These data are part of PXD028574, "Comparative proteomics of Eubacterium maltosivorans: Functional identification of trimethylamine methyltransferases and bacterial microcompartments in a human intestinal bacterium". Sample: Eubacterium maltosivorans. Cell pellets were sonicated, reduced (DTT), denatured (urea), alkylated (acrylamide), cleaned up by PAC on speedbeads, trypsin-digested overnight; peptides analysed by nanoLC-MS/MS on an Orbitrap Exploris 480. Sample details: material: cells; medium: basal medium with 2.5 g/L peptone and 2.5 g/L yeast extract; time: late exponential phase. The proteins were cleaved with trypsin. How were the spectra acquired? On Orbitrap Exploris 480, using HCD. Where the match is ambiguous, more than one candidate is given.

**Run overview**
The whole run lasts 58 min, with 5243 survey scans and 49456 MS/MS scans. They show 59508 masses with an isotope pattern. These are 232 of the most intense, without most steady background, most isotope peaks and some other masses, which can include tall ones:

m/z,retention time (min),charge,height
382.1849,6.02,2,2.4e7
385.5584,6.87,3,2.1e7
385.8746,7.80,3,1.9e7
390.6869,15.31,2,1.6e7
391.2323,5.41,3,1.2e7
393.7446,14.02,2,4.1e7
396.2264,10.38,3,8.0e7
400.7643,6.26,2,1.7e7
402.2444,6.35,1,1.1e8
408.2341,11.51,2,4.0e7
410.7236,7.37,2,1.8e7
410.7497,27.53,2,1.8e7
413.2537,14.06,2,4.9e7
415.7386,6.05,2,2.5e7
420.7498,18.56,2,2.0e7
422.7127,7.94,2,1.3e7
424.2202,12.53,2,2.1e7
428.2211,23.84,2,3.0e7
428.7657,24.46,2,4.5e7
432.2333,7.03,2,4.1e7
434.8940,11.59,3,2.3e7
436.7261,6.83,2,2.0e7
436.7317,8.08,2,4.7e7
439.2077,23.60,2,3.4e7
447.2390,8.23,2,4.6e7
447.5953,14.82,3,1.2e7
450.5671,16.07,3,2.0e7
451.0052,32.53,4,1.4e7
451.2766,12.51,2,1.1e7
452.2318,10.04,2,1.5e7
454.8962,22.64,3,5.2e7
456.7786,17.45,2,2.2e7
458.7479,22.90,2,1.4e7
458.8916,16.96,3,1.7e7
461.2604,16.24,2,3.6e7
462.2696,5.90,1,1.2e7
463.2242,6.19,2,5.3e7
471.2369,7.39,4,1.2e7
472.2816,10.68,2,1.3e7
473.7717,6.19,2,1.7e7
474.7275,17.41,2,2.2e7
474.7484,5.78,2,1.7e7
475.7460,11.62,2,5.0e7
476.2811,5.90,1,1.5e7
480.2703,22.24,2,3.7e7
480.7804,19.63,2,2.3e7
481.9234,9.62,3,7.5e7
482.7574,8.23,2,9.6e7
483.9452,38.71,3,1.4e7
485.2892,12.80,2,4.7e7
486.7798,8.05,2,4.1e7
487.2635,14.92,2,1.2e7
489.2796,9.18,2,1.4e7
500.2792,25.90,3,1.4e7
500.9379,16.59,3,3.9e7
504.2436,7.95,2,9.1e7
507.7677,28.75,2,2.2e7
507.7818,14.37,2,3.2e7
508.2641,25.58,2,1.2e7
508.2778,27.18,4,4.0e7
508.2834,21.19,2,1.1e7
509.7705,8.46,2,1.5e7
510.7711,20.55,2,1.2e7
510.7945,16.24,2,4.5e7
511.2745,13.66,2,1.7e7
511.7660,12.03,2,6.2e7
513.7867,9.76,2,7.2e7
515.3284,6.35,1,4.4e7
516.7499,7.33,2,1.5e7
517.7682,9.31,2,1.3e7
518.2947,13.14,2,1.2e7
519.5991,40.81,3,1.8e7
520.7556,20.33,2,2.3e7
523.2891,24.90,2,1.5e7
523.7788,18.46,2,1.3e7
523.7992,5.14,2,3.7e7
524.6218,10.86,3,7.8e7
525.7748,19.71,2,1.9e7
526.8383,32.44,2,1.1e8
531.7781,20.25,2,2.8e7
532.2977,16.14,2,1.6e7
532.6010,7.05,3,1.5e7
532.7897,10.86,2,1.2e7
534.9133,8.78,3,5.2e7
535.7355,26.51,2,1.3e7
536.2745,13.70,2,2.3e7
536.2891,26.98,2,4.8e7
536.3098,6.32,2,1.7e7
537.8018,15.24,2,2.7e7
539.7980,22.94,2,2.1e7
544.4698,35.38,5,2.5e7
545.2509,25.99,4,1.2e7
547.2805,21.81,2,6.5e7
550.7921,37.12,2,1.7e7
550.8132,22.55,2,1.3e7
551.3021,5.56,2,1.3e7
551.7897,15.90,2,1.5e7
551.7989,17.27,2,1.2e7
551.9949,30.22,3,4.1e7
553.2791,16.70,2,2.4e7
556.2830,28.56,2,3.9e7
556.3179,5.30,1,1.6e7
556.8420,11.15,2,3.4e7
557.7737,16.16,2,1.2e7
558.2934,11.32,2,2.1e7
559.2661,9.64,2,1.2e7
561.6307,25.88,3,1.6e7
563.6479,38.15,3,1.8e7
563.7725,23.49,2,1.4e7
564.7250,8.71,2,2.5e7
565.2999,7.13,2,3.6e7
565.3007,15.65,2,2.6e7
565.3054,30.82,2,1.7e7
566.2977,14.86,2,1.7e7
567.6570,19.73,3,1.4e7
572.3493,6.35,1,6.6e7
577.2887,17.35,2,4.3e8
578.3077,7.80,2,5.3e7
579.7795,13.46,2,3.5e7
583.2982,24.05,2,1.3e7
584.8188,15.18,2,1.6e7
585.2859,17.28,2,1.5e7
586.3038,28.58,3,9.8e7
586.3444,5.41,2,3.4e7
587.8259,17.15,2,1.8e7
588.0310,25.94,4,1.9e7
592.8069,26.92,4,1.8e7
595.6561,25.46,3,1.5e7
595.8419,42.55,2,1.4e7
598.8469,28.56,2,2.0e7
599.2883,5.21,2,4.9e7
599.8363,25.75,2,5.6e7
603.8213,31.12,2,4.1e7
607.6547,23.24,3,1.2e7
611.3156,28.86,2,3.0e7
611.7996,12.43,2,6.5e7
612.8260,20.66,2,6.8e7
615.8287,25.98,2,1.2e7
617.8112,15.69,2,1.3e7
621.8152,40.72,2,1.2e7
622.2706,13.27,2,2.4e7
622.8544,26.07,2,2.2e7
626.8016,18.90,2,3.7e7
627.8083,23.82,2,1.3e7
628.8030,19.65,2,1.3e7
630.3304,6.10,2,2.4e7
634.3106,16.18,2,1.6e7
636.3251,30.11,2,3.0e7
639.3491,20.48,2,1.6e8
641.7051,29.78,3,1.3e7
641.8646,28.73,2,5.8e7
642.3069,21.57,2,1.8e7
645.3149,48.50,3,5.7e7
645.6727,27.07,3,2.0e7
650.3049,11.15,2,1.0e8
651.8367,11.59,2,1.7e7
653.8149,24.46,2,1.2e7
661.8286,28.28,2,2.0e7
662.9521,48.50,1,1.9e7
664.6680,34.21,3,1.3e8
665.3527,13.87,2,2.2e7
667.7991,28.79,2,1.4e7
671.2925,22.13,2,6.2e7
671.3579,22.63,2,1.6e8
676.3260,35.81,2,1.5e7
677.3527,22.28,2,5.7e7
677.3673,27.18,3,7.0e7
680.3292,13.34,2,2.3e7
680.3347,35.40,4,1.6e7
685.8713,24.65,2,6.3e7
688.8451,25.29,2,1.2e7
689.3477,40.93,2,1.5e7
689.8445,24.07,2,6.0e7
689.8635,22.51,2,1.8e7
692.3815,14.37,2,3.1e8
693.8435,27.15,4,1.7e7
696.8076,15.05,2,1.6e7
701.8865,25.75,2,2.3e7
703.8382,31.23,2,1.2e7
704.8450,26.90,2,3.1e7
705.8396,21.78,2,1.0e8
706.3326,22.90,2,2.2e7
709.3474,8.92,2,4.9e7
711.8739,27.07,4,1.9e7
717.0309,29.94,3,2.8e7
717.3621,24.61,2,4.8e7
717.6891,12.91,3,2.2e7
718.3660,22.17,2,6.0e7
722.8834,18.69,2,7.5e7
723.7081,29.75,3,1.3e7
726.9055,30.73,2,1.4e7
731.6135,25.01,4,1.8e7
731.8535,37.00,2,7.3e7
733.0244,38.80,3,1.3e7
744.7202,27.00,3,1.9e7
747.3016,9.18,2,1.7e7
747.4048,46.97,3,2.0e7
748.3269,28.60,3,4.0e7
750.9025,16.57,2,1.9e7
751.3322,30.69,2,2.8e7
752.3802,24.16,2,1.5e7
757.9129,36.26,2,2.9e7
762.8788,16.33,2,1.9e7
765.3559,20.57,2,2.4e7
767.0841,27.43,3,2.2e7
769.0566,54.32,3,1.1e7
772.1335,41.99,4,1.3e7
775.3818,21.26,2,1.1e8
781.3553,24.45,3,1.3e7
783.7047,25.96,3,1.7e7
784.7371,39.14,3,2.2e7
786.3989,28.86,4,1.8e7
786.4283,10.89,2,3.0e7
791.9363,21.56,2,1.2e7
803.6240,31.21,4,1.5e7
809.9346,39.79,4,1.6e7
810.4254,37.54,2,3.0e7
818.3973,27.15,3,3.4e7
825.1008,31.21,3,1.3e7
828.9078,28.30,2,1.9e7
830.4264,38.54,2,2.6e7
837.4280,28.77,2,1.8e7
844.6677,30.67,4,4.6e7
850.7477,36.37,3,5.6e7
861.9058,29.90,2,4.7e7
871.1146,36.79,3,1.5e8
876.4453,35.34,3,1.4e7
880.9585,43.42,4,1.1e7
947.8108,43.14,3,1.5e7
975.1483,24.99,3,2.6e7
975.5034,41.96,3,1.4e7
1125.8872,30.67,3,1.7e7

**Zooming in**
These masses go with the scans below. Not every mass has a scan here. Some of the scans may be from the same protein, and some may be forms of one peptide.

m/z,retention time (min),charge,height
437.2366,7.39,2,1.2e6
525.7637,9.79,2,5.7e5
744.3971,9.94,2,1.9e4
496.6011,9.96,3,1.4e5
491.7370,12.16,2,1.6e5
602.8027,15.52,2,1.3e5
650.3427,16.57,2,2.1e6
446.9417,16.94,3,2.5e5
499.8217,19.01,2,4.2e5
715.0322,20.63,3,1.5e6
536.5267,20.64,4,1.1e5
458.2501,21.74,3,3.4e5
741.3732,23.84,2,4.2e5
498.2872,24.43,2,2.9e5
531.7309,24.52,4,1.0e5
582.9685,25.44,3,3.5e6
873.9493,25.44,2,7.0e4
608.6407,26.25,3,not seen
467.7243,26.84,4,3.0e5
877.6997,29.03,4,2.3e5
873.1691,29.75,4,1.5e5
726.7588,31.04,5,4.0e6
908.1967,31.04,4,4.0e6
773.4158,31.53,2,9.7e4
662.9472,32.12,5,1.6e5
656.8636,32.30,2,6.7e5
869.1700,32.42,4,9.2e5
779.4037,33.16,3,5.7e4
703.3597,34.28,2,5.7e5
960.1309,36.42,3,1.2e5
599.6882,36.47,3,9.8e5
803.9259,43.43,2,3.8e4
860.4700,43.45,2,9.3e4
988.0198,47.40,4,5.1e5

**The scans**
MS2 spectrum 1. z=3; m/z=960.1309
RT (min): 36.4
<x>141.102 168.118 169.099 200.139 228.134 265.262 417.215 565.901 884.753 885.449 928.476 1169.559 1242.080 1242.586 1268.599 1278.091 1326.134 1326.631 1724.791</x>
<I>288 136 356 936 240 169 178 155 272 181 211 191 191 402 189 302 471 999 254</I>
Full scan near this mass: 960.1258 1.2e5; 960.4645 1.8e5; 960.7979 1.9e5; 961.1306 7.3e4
Peaks accounted for:
- 200.139: a2
- 228.134: b2
- 417.215: internal PAFT
- 885.449: y7
- 1242.080: y22++
- 1242.586: y22++ iso1
- 1268.599: y11
- 1326.134: y24++
- 1326.631: y24++ iso1
First choice: NIPAFTVQFHPEASAGPNDTGYLFER (60%)

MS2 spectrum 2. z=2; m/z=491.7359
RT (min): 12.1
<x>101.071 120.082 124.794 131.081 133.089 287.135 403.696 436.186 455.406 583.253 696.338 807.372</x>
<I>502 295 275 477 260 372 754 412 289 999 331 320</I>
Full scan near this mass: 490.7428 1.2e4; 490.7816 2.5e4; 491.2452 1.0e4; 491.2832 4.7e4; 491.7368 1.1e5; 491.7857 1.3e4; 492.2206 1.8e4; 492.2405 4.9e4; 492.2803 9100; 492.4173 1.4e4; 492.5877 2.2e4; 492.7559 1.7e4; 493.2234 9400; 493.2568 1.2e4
Peaks accounted for:
- 101.071: imm. Q
- 120.082: imm. F
- 131.081: a2
- 287.135: b3
- 403.696: y6-H2O++
- 436.186: y3
- 583.253: y4
- 696.338: y5
- 807.372: y6-NH3
First choice: SAQIFC(pam)DK (40%)

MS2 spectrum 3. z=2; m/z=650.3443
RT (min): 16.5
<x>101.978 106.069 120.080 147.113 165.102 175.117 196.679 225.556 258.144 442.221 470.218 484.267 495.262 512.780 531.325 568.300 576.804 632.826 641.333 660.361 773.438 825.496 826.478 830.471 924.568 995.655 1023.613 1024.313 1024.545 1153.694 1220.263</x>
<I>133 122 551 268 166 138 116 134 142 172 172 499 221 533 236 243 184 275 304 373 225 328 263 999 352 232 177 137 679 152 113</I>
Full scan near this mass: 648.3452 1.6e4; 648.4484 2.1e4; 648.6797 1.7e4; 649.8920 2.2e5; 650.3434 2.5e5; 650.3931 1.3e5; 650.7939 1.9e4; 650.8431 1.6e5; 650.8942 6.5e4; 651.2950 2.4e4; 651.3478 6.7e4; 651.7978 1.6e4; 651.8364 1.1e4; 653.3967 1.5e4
Peaks accounted for:
- 120.080: imm. F
- 175.117: y1
- 470.218: b4
- 484.267: y9++
- 512.780: y10++
- 531.325: y5
- 568.300: y11-NH3++
- 576.804: y11++
- 641.333: precursor-H2O++
- 660.361: y6
- 773.438: y7
- 830.471: y8
- 1024.545: y10
First choice: FQGHGIELGVSR (99%)

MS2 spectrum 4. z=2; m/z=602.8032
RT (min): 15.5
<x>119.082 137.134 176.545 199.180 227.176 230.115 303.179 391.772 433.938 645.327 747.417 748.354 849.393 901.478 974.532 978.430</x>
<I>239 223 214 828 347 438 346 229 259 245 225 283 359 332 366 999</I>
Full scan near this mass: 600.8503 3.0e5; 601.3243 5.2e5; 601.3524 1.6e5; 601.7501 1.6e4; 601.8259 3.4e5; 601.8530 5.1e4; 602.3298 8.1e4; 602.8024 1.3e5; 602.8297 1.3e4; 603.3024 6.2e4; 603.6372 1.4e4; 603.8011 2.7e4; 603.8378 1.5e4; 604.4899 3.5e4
Peaks accounted for:
- 199.180: a2
- 227.176: b2
- 645.327: y6
- 748.354: y7
- 849.393: y8
- 978.430: y9
First choice: ILETCNEIGGR (90%)

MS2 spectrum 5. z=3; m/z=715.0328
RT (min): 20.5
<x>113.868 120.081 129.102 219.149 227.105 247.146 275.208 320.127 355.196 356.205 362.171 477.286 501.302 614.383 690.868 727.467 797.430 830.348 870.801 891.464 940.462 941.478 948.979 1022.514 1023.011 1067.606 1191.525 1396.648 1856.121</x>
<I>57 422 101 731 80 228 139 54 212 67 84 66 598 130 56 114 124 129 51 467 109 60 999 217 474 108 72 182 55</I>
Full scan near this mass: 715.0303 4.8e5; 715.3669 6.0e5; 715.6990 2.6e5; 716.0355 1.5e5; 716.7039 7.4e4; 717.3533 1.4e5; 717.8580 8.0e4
Peaks accounted for:
- 120.081: imm. F
- 129.102: y1-H2O
- 219.149: a2
- 247.146: b2
- 275.208: y2
- 355.196: internal PEK
- 362.171: b3
- 477.286: y8++
- 501.302: y4
- 614.383: y5
- 690.868: y13++
- 727.467: y6
- 797.430: y15++
- 891.464: y17++
- 940.462: y18-NH3++
- 948.979: y18++
- 1022.514: y19++
- 1023.011: y19++ iso1
- 1067.606: y10
First choice: VFDGMGRPTDGGPEIIPEKK (99%)

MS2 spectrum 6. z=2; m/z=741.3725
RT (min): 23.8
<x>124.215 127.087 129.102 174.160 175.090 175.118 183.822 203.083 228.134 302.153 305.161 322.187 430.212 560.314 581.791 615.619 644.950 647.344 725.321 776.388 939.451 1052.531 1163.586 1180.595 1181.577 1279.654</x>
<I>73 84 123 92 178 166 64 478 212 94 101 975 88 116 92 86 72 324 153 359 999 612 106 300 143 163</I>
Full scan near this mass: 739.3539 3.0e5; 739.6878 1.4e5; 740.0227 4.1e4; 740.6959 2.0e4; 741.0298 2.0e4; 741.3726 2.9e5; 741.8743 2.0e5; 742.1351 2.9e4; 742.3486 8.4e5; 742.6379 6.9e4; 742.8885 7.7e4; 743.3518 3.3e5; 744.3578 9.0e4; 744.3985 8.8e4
Peaks accounted for:
- 175.090: a2
- 175.118: y1
- 203.083: b2
- 228.134: internal VQ
- 302.153: b3
- 430.212: b4
- 560.314: y5
- 581.791: y10-H2O++
- 647.344: y6
- 776.388: y7
- 939.451: y8
- 1052.531: y9
- 1180.595: y10
- 1279.654: y11
First choice: AMVQLYESSQGLR (99%)

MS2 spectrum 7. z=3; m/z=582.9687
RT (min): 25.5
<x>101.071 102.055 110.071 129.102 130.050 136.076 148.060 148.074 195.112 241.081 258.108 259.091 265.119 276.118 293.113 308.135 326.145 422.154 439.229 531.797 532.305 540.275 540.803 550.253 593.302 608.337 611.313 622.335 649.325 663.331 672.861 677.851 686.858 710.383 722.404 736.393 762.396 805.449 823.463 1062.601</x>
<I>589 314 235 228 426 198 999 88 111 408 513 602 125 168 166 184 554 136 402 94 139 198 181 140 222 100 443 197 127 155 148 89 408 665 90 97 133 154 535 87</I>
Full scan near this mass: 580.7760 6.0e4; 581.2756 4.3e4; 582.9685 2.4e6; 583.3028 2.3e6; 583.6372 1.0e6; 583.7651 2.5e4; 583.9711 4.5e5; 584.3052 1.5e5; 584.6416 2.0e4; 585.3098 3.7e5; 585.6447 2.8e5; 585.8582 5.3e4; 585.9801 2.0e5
Peaks accounted for:
- 101.071: imm. Q
- 102.055: imm. E
- 110.071: imm. H
- 130.050: y1-H2O
- 136.076: imm. Y
- 148.060: y1
- 258.108: y2-H2O
- 259.091: y2-NH3
- 265.119: internal EY-CO
- 276.118: y2
- 293.113: internal EY
- 308.135: b3-H2O
- 326.145: b3
- 422.154: internal EYE
- 439.229: b4
- 531.797: b10-H2O++
- 540.275: b5
- 540.803: b10++
- 550.253: internal KEYE
- 593.302: b6-H2O
- 611.313: b6
- 622.335: b11++
- 677.851: b12-H2O++
- 686.858: b12++
- 710.383: b7
- 736.393: b13++
- 805.449: b8-H2O
- 823.463: b8
- 1062.601: b10-H2O
First choice: TSHITAVLKEYEVQE (99%)

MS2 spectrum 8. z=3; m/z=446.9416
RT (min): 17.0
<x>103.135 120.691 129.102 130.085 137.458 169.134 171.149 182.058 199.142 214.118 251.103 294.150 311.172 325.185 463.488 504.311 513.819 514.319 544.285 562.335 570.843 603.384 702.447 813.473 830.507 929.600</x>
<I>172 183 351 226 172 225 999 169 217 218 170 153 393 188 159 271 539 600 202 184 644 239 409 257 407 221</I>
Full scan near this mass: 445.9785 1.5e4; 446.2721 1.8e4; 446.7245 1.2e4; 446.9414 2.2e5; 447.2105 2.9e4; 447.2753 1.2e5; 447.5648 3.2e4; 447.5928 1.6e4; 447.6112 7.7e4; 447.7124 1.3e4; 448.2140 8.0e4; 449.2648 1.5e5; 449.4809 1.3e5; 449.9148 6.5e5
Peaks accounted for:
- 129.102: y1-H2O
- 130.085: y1-NH3
- 171.149: a2
- 199.142: b2
- 214.118: internal VN
- 311.172: internal VNP
- 325.185: internal PVQ
- 504.311: y4
- 513.819: y9++
- 514.319: y9++ iso1
- 562.335: y10-NH3++
- 570.843: y10++
- 603.384: y5
- 702.447: y6
- 813.473: y7-NH3
- 830.507: y7
First choice: VVNPVQVVTQKK (99%)

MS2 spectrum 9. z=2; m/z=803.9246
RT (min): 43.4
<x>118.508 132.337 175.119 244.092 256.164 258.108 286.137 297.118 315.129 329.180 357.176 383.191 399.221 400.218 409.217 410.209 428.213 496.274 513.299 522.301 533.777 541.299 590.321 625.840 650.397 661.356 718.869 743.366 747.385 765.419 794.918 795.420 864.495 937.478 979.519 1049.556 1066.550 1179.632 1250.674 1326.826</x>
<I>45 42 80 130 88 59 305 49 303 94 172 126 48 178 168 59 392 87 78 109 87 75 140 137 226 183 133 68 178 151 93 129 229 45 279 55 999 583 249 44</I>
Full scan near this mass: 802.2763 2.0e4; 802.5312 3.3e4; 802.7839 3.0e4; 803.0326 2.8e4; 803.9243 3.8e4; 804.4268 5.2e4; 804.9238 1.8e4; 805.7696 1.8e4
Peaks accounted for:
- 175.119: y1
- 244.092: internal GDA
- 256.164: internal AAL
- 258.108: internal DAA
- 286.137: b3
- 315.129: internal GDAA
- 329.180: a4
- 357.176: b4
- 400.218: a5
- 409.217: y3
- 410.209: b5-H2O
- 428.213: b5
- 513.299: a6
- 522.301: y4
- 533.777: y9++
- 541.299: b6
- 590.321: y10++
- 625.840: y11++
- 650.397: y5
- 661.356: y12++
- 718.869: y13++
- 743.366: b8
- 747.385: y14++
- 765.419: y6
- 794.918: precursor-H2O++
- 795.420: precursor-NH3++
- 864.495: y7
- 979.519: y8
- 1066.550: y9
- 1179.632: y10
- 1250.674: y11
First choice: LGDAALSDVDKIYAR (99%)

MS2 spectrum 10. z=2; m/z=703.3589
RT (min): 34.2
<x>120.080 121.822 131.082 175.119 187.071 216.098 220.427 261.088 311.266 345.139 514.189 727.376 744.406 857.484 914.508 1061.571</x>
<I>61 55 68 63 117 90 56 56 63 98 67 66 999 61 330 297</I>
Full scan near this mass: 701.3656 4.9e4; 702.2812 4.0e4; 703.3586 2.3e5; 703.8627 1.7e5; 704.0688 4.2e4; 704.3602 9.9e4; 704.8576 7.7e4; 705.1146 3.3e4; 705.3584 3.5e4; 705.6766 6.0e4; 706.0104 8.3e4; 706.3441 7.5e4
Peaks accounted for:
- 120.080: imm. F
- 131.082: a2
- 175.119: y1
- 187.071: internal GE
- 216.098: b3
- 261.088: internal EM
- 345.139: b4
- 727.376: y6-NH3
- 744.406: y6
- 857.484: y7
- 914.508: y8
- 1061.571: y9
First choice: SAGEFGIPLEMVR (99%)

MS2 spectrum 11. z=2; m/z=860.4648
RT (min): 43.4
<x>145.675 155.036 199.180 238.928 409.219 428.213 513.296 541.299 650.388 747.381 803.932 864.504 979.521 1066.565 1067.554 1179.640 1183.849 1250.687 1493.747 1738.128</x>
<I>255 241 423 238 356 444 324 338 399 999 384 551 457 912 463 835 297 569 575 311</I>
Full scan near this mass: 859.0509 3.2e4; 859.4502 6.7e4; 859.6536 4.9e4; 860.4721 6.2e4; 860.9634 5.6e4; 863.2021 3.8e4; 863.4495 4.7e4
Against scan 9, the neutral mass is about 113.08 Da heavier. The two peak together, so the shorter may have broken off the longer in the ion source. Shared peaks include that scan's y3, y5, y7, y8, y9, y10, y11 and y14++. Moved by the same mass: that scan's b5 to 541.299 (b6 here).
Peaks accounted for:
- 199.180: a2
- 409.219: y3
- 541.299: b6
- 650.388: y5
- 747.381: y14++
- 803.932: y15++
- 864.504: y7
- 979.521: y8
- 1066.565: y9
- 1179.640: y10
- 1250.687: y11
- 1493.747: y14
First choice: ILGDAALSDVDKIYAR (99%)

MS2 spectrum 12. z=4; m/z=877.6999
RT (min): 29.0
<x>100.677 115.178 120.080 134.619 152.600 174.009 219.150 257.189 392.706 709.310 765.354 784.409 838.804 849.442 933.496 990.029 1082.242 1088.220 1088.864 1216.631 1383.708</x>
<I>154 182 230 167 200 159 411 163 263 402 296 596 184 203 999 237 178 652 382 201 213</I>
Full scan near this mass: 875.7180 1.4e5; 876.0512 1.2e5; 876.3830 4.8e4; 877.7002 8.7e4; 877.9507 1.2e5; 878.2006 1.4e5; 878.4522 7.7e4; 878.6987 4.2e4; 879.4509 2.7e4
Peaks accounted for:
- 120.080: imm. F
- 219.150: a2
- 392.706: y7++
- 765.354: b15++
- 784.409: y7
- 933.496: y17++
- 990.029: y18++
- 1088.220: b31+++
- 1216.631: y23++
- 1383.708: y13
First choice: VFDGMGRPTDGGPEIIPEKKLDINGSPMNPVAR (60%)

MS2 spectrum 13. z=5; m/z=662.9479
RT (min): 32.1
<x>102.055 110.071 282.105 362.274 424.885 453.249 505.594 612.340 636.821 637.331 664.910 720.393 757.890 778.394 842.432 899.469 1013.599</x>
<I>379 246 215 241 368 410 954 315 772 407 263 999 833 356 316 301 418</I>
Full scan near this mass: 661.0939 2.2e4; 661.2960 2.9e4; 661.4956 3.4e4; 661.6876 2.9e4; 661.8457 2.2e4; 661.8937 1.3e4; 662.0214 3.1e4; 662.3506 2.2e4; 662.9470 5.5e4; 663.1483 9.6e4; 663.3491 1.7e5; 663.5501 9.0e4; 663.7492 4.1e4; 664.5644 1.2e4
Peaks accounted for:
- 102.055: imm. E
- 110.071: imm. H
- 424.885: b11+++
- 505.594: b13+++
- 612.340: b5
- 636.821: b11++
- 720.393: y12++
- 757.890: b13++
- 842.432: y14++
First choice: DRNLLHISHEGLELEDPSLEPKYDHLLK (60%)

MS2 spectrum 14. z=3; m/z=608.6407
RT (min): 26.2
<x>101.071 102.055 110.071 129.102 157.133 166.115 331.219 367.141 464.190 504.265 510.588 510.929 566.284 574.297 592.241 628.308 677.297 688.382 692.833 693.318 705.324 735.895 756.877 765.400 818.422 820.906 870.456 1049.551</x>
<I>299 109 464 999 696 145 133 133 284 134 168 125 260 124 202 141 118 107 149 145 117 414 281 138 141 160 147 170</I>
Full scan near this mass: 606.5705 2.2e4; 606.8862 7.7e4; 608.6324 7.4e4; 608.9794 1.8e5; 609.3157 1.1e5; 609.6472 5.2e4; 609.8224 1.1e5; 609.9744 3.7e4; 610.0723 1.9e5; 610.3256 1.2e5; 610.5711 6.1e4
Peaks accounted for: no assignments
First choice: unknown

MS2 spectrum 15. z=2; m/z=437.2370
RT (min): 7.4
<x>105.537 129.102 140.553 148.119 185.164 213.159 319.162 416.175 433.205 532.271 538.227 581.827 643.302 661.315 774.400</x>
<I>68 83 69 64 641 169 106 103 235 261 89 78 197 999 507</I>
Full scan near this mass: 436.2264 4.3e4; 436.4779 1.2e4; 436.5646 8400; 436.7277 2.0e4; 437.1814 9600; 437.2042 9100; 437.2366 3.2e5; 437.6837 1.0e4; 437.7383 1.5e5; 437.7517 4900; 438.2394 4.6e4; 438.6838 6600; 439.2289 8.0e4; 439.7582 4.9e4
Peaks accounted for:
- 129.102: y1-H2O
- 185.164: a2
- 213.159: b2
- 319.162: y3
- 416.175: y4-NH3
- 433.205: y4
- 532.271: y5
- 643.302: y6-H2O
- 661.315: y6
- 774.400: y7
First choice: VLEVNGDK (99%)

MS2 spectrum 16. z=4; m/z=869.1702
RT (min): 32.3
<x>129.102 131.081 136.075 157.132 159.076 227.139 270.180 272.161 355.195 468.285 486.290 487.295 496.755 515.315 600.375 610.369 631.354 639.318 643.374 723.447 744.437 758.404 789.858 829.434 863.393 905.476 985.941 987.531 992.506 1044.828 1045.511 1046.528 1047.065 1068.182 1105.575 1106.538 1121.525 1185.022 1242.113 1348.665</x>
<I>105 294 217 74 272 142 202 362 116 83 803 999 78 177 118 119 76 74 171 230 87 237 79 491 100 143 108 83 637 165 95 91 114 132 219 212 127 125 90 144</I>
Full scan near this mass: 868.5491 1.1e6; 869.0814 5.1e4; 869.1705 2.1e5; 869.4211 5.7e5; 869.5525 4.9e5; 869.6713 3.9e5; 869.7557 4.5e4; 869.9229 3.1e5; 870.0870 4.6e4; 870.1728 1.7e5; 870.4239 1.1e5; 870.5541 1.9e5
Peaks accounted for:
- 129.102: y1-H2O
- 131.081: a2
- 136.075: imm. Y
- 159.076: b2
- 272.161: b3
- 355.195: internal PEK
- 496.755: y9++
- 515.315: y5
- 639.318: b7-H2O
- 643.374: y6
- 758.404: y7
- 829.434: y8
- 992.506: y9
- 1068.182: y28+++
- 1105.575: y10
- 1185.022: b21++
- 1348.665: y12
First choice: SALANAENNHNMDPEKLYIDQIYADQGPTLK (90%)

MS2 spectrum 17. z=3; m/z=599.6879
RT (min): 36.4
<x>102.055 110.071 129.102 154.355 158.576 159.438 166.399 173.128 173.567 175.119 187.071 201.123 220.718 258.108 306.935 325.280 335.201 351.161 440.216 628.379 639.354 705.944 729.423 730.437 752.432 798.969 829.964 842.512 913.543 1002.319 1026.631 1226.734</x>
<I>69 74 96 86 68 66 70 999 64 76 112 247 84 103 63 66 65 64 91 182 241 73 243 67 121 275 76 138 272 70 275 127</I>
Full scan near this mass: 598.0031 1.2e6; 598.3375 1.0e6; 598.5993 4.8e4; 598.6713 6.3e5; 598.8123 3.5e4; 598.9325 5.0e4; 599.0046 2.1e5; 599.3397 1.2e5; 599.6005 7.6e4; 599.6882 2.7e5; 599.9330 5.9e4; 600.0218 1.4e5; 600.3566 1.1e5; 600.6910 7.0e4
Peaks accounted for:
- 102.055: imm. E
- 129.102: y1-H2O
- 173.128: a2
- 187.071: internal GE
- 201.123: b2
- 258.108: internal GEA
- 440.216: b5-H2O
- 628.379: y6
- 705.944: y14++
- 729.423: y7
- 798.969: y16++
- 842.512: y8
- 913.543: y9
- 1026.631: y10
- 1226.734: y12
First choice: SLGEALSILALTPNKAAK (90%)

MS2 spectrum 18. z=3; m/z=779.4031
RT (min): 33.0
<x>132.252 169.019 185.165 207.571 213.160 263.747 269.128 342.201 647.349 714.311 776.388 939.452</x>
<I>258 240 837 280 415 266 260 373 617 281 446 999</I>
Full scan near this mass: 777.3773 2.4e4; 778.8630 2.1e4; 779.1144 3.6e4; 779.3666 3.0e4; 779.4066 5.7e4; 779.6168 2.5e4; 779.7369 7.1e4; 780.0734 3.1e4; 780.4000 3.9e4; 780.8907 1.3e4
Against scan 6, the neutral mass is about 854.46 Da heavier. Recurring here: scan 6's y6, y7 and y8.
Peaks accounted for:
- 185.165: a2
- 213.160: b2
- 342.201: b3
- 647.349: y6
- 776.388: y7
- 939.452: y8
First choice: VLEVNGDKAMVQLYESSQGLR (90%)

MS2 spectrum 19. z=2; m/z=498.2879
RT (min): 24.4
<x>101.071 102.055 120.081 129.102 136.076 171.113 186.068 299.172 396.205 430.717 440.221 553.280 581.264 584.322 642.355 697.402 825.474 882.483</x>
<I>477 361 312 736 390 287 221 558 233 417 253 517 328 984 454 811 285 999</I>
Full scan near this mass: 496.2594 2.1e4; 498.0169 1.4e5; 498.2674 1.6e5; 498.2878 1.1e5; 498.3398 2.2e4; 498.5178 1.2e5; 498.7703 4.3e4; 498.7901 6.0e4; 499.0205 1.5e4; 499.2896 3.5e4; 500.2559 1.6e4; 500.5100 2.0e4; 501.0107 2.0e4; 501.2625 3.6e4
Peaks accounted for:
- 101.071: imm. Q
- 120.081: imm. F
- 136.076: imm. Y
- 171.113: b2
- 299.172: b3
- 584.322: y4
- 697.402: y5
- 825.474: y6
- 882.483: y7
First choice: IGQIFVYR (99%)

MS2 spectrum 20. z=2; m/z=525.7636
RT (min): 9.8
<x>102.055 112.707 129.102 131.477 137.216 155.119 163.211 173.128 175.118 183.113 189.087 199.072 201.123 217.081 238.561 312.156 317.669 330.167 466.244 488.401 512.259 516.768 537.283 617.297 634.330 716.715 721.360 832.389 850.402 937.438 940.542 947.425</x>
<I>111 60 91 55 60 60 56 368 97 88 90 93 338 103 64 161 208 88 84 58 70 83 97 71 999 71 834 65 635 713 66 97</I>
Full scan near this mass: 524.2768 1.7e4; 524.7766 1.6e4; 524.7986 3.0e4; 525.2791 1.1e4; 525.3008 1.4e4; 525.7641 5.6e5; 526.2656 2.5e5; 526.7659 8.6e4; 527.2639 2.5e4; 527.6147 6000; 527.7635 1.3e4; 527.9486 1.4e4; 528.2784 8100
Peaks accounted for:
- 102.055: imm. E
- 173.128: a2
- 175.118: y1
- 183.113: b2-H2O
- 189.087: internal SE-CO
- 199.072: internal SE-H2O
- 201.123: b2
- 217.081: internal SE
- 312.156: b3-H2O
- 317.669: y5++
- 330.167: b3
- 466.244: y3
- 516.768: precursor-H2O++
- 537.283: y4
- 617.297: y5-NH3
- 634.330: y5
- 721.360: y6
- 832.389: y7-H2O
- 850.402: y7
- 937.438: y8
First choice: LSESPAQYR (99%)

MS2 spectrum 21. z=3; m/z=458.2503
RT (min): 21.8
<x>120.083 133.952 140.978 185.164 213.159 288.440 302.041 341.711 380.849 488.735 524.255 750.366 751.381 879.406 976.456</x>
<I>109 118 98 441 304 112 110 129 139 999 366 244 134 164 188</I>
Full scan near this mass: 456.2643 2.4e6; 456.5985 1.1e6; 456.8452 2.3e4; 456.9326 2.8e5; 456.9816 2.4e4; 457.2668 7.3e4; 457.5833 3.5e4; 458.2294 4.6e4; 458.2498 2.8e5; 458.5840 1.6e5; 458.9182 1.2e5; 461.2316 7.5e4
Peaks accounted for:
- 120.083: imm. F
- 185.164: a2
- 213.159: b2
- 488.735: y8++
- 524.255: y9++
- 750.366: y6
- 879.406: y7
- 976.456: y8
First choice: VLIAPEGAHFYR (90%)

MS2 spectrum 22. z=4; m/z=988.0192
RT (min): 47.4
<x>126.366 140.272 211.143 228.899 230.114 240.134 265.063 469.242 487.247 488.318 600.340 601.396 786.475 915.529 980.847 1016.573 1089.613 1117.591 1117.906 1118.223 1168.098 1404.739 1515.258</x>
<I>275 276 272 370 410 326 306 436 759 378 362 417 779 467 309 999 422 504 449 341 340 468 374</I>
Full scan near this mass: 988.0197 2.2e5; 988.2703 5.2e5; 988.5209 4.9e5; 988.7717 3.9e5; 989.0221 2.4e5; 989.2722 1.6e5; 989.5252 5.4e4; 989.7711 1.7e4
Peaks accounted for:
- 211.143: internal IP
- 230.114: internal TQ
- 240.134: b3-H2O
- 469.242: b5-H2O
- 487.247: b5
- 488.318: y4
- 600.340: b6
- 601.396: y5
- 786.475: y7
- 915.529: y8
- 1016.573: y9
- 1404.739: y25++
First choice: GSITQIPILSMPEDDKTHPIPDLTGYITEGQIILSR (60%)

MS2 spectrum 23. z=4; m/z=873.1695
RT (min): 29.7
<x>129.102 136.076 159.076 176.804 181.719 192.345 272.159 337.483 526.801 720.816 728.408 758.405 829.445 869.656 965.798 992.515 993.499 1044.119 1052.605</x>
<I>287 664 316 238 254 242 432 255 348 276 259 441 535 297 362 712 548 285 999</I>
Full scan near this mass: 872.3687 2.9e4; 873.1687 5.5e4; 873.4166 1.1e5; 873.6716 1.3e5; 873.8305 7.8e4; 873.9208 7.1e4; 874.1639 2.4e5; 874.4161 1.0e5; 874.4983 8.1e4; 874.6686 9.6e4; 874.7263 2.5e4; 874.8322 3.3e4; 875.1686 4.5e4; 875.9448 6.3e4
Compared with scan 16, this peptide measures about 16.00 Da heavier. The peaks in common include that scan's b2, b3, y7, y8 and y9.
Peaks accounted for:
- 129.102: y1-H2O
- 136.076: imm. Y
- 159.076: b2
- 272.159: b3
- 758.405: y7
- 829.445: y8
- 992.515: y9
First choice: SALANAENNHNM(ox)DPEKLYIDQIYADQGPTLK (60%)

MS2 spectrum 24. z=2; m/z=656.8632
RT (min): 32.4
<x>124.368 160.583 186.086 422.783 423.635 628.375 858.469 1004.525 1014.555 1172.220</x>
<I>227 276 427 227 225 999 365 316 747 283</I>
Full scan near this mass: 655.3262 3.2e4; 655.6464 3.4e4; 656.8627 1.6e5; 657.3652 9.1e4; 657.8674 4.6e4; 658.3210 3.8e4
Peaks accounted for:
- 186.086: b2
- 858.469: y7
- 1014.555: y9
First choice: NAIGVVDLIENR (90%)

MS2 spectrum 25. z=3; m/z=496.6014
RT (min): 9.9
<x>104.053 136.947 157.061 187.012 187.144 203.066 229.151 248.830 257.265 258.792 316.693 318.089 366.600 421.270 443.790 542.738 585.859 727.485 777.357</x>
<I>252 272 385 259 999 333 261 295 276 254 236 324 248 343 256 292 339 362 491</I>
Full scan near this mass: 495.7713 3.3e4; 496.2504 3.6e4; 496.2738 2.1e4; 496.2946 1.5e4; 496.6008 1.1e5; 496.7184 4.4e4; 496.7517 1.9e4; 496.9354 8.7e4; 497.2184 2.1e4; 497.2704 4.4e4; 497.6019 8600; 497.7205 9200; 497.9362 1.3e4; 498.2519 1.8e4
Peaks accounted for:
- 104.053: imm. M
- 203.066: b2
- 318.089: b3
- 421.270: y7++
- 585.859: y10++
- 727.485: y6
First choice: SDDMVVNPIKNKK (90%)

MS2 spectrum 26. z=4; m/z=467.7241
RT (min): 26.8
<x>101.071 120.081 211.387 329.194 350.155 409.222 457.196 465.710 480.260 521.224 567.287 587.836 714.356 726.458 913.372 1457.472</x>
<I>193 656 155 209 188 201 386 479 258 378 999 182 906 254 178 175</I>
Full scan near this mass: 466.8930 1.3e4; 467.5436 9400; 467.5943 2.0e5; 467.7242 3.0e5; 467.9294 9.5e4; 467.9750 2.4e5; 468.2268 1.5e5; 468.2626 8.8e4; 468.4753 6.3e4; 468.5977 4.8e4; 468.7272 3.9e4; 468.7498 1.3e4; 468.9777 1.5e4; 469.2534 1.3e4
Peaks accounted for:
- 101.071: imm. Q
- 120.081: imm. F
- 409.222: y3
- 457.196: b8++
- 480.260: y4
- 521.224: b9++
- 567.287: y5
- 714.356: y6
- 913.372: b8
First choice: KDHADTMNQLFSAYAR (90%)

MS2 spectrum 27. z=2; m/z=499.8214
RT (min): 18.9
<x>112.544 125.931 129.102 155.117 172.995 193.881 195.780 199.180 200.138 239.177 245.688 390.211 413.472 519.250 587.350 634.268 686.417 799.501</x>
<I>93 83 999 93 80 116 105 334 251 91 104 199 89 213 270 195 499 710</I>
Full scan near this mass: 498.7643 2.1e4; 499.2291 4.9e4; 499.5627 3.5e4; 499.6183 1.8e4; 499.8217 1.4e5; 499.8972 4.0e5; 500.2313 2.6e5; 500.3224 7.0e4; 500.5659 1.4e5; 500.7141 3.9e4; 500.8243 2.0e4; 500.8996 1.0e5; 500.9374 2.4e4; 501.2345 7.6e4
Peaks accounted for:
- 200.138: b2
- 587.350: y5
- 686.417: y6
- 799.501: y7
First choice: AKLVADLIR (90%)

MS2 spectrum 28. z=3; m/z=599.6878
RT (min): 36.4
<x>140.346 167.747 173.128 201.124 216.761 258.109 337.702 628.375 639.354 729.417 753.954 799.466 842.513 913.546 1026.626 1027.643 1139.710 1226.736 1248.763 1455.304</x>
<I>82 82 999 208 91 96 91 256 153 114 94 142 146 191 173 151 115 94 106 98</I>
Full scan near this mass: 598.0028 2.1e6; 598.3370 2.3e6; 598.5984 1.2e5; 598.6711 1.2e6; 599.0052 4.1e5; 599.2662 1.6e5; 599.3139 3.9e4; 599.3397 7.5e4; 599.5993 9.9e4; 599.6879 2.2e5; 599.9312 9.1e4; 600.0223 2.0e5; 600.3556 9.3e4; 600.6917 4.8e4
Same precursor as scan 17 and at about the same time. Shared peaks include scan 17's b2, y6, y7, y8, y9, y10 and y12.
Peaks accounted for:
- 173.128: a2
- 201.124: b2
- 258.109: internal GEA
- 628.375: y6
- 729.417: y7
- 842.513: y8
- 913.546: y9
- 1026.626: y10
- 1139.710: y11
- 1226.736: y12
First choice: SLGEALSILALTPNKAAK (90%)

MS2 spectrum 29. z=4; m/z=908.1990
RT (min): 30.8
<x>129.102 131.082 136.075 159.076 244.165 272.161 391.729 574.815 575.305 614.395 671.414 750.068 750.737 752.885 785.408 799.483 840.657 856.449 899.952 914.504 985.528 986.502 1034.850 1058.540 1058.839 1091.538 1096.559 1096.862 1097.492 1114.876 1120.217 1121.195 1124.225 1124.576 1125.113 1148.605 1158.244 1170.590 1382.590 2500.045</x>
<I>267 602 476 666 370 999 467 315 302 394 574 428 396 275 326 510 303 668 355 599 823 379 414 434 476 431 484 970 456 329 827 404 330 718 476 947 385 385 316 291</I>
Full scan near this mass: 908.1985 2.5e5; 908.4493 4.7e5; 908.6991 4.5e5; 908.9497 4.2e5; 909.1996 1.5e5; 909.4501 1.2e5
Relative to scan 16, the neutral mass is about 156.12 Da heavier. The peaks in common include that scan's b2 and b3. Shifted by that mass: scan 16's y5 to 671.414 (y6 here), y6 to 799.483 (y7 here), y7 to 914.504 (y8 here), y8 to 985.528 (y9 here), y9 to 1148.605 (y10 here).
Peaks accounted for:
- 131.082: a2
- 136.075: imm. Y
- 159.076: b2
- 244.165: a3
- 272.161: b3
- 391.729: y7-NH3++
- 574.815: y10++
- 614.395: y5
- 671.414: y6
- 750.068: y19+++
- 752.885: y13++
- 799.483: y7
- 914.504: y8
- 985.528: y9
- 1034.850: y26+++
- 1120.217: y29+++
- 1148.605: y10
- 1382.590: b13
First choice: SALANAENNHNMDPEKLYIDQIYADQGPTLKR (90%)

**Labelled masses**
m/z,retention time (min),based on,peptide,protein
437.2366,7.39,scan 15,VLEVNGDK,atpB
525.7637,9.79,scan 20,LSESPAQYR,CoA transferase (A0A4P9C570)
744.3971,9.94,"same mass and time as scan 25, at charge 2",SDDMVVNPIKNKK,typA
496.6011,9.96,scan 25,SDDMVVNPIKNKK,typA
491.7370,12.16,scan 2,SAQIFC(pam)DK (only a guess),"hprK, if the peptide is right"
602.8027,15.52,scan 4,ILETCNEIGGR,argG
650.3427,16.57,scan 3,FQGHGIELGVSR,atpB
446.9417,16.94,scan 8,VVNPVQVVTQKK,carA
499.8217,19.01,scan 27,AKLVADLIR,rplV
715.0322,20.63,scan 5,VFDGMGRPTDGGPEIIPEKK,atpB
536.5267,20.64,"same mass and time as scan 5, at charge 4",VFDGMGRPTDGGPEIIPEKK,atpB
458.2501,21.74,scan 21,VLIAPEGAHFYR,Nitroreductase Nfs (A0A4P9CEK8)
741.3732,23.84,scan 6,AMVQLYESSQGLR,atpB
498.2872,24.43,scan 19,IGQIFVYR,typA
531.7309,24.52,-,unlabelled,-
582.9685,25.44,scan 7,TSHITAVLKEYEVQE,rplV
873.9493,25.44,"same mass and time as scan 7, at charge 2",TSHITAVLKEYEVQE,rplV
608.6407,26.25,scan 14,unlabelled,-
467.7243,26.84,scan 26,KDHADTMNQLFSAYAR,atpB
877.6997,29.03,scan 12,VFDGMGRPTDGGPEIIPEKKLDINGSPMNPVAR (uncertain),"atpB, if the peptide is right"
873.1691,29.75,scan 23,SALANAENNHNM(ox)DPEKLYIDQIYADQGPTLK (uncertain),"rplV, if the peptide is right"
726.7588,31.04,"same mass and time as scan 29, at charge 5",SALANAENNHNMDPEKLYIDQIYADQGPTLKR,rplV
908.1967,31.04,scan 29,SALANAENNHNMDPEKLYIDQIYADQGPTLKR,rplV
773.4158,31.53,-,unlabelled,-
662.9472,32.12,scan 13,DRNLLHISHEGLELEDPSLEPKYDHLLK (uncertain),"argG, if the peptide is right"
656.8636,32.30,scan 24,NAIGVVDLIENR,argG
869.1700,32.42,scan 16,SALANAENNHNMDPEKLYIDQIYADQGPTLK,rplV
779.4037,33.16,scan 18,VLEVNGDKAMVQLYESSQGLR,atpB
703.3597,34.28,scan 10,SAGEFGIPLEMVR,Nitroreductase Nfs (A0A4P9CEK8)
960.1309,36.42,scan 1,NIPAFTVQFHPEASAGPNDTGYLFER (uncertain),"carA, if the peptide is right"
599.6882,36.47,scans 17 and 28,SLGEALSILALTPNKAAK,rplV
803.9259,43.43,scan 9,LGDAALSDVDKIYAR,atpB
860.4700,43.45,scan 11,ILGDAALSDVDKIYAR,atpB
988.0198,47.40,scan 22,GSITQIPILSMPEDDKTHPIPDLTGYITEGQIILSR (uncertain),"atpB, if the peptide is right"

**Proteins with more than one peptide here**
- Scans 3, 5, 6, 9, 11, 15, 18 and 26: 8 peptides of V-type ATP synthase beta chain (atpB, A0A4P9C4Y7). These scans cover residues 44-64, 72-83, 89-108, 363-378 and 388-403 of its 469 residues. Scans 12 and 22 may belong here too.
- Scans 4 and 24: 2 peptides of Argininosuccinate synthase (argG, A0A4P9C4Q6). These scans cover residues 242-264 of its 413 residues. Scan 13 may belong here too.
- Scans 7, 16, 17, 27, 28 and 29: 5 peptides of Large ribosomal subunit protein uL22 (rplV, A0A4P9C8J4). These scans cover residues 17-25, 28-45, 53-84 and 100-114 of its 114 residues. Scan 23 may belong here too.
- Scans 10 and 21: 2 peptides of Nitroreductase Nfs (CPZ25_019165, A0A4P9CEK8). These scans cover residues 180-192 and 205-216 of its 272 residues.
- Scans 19 and 25: 2 peptides of Large ribosomal subunit assembly factor BipA (typA, A0A4P9CA65). These scans cover residues 253-260 and 532-544 of its 605 residues.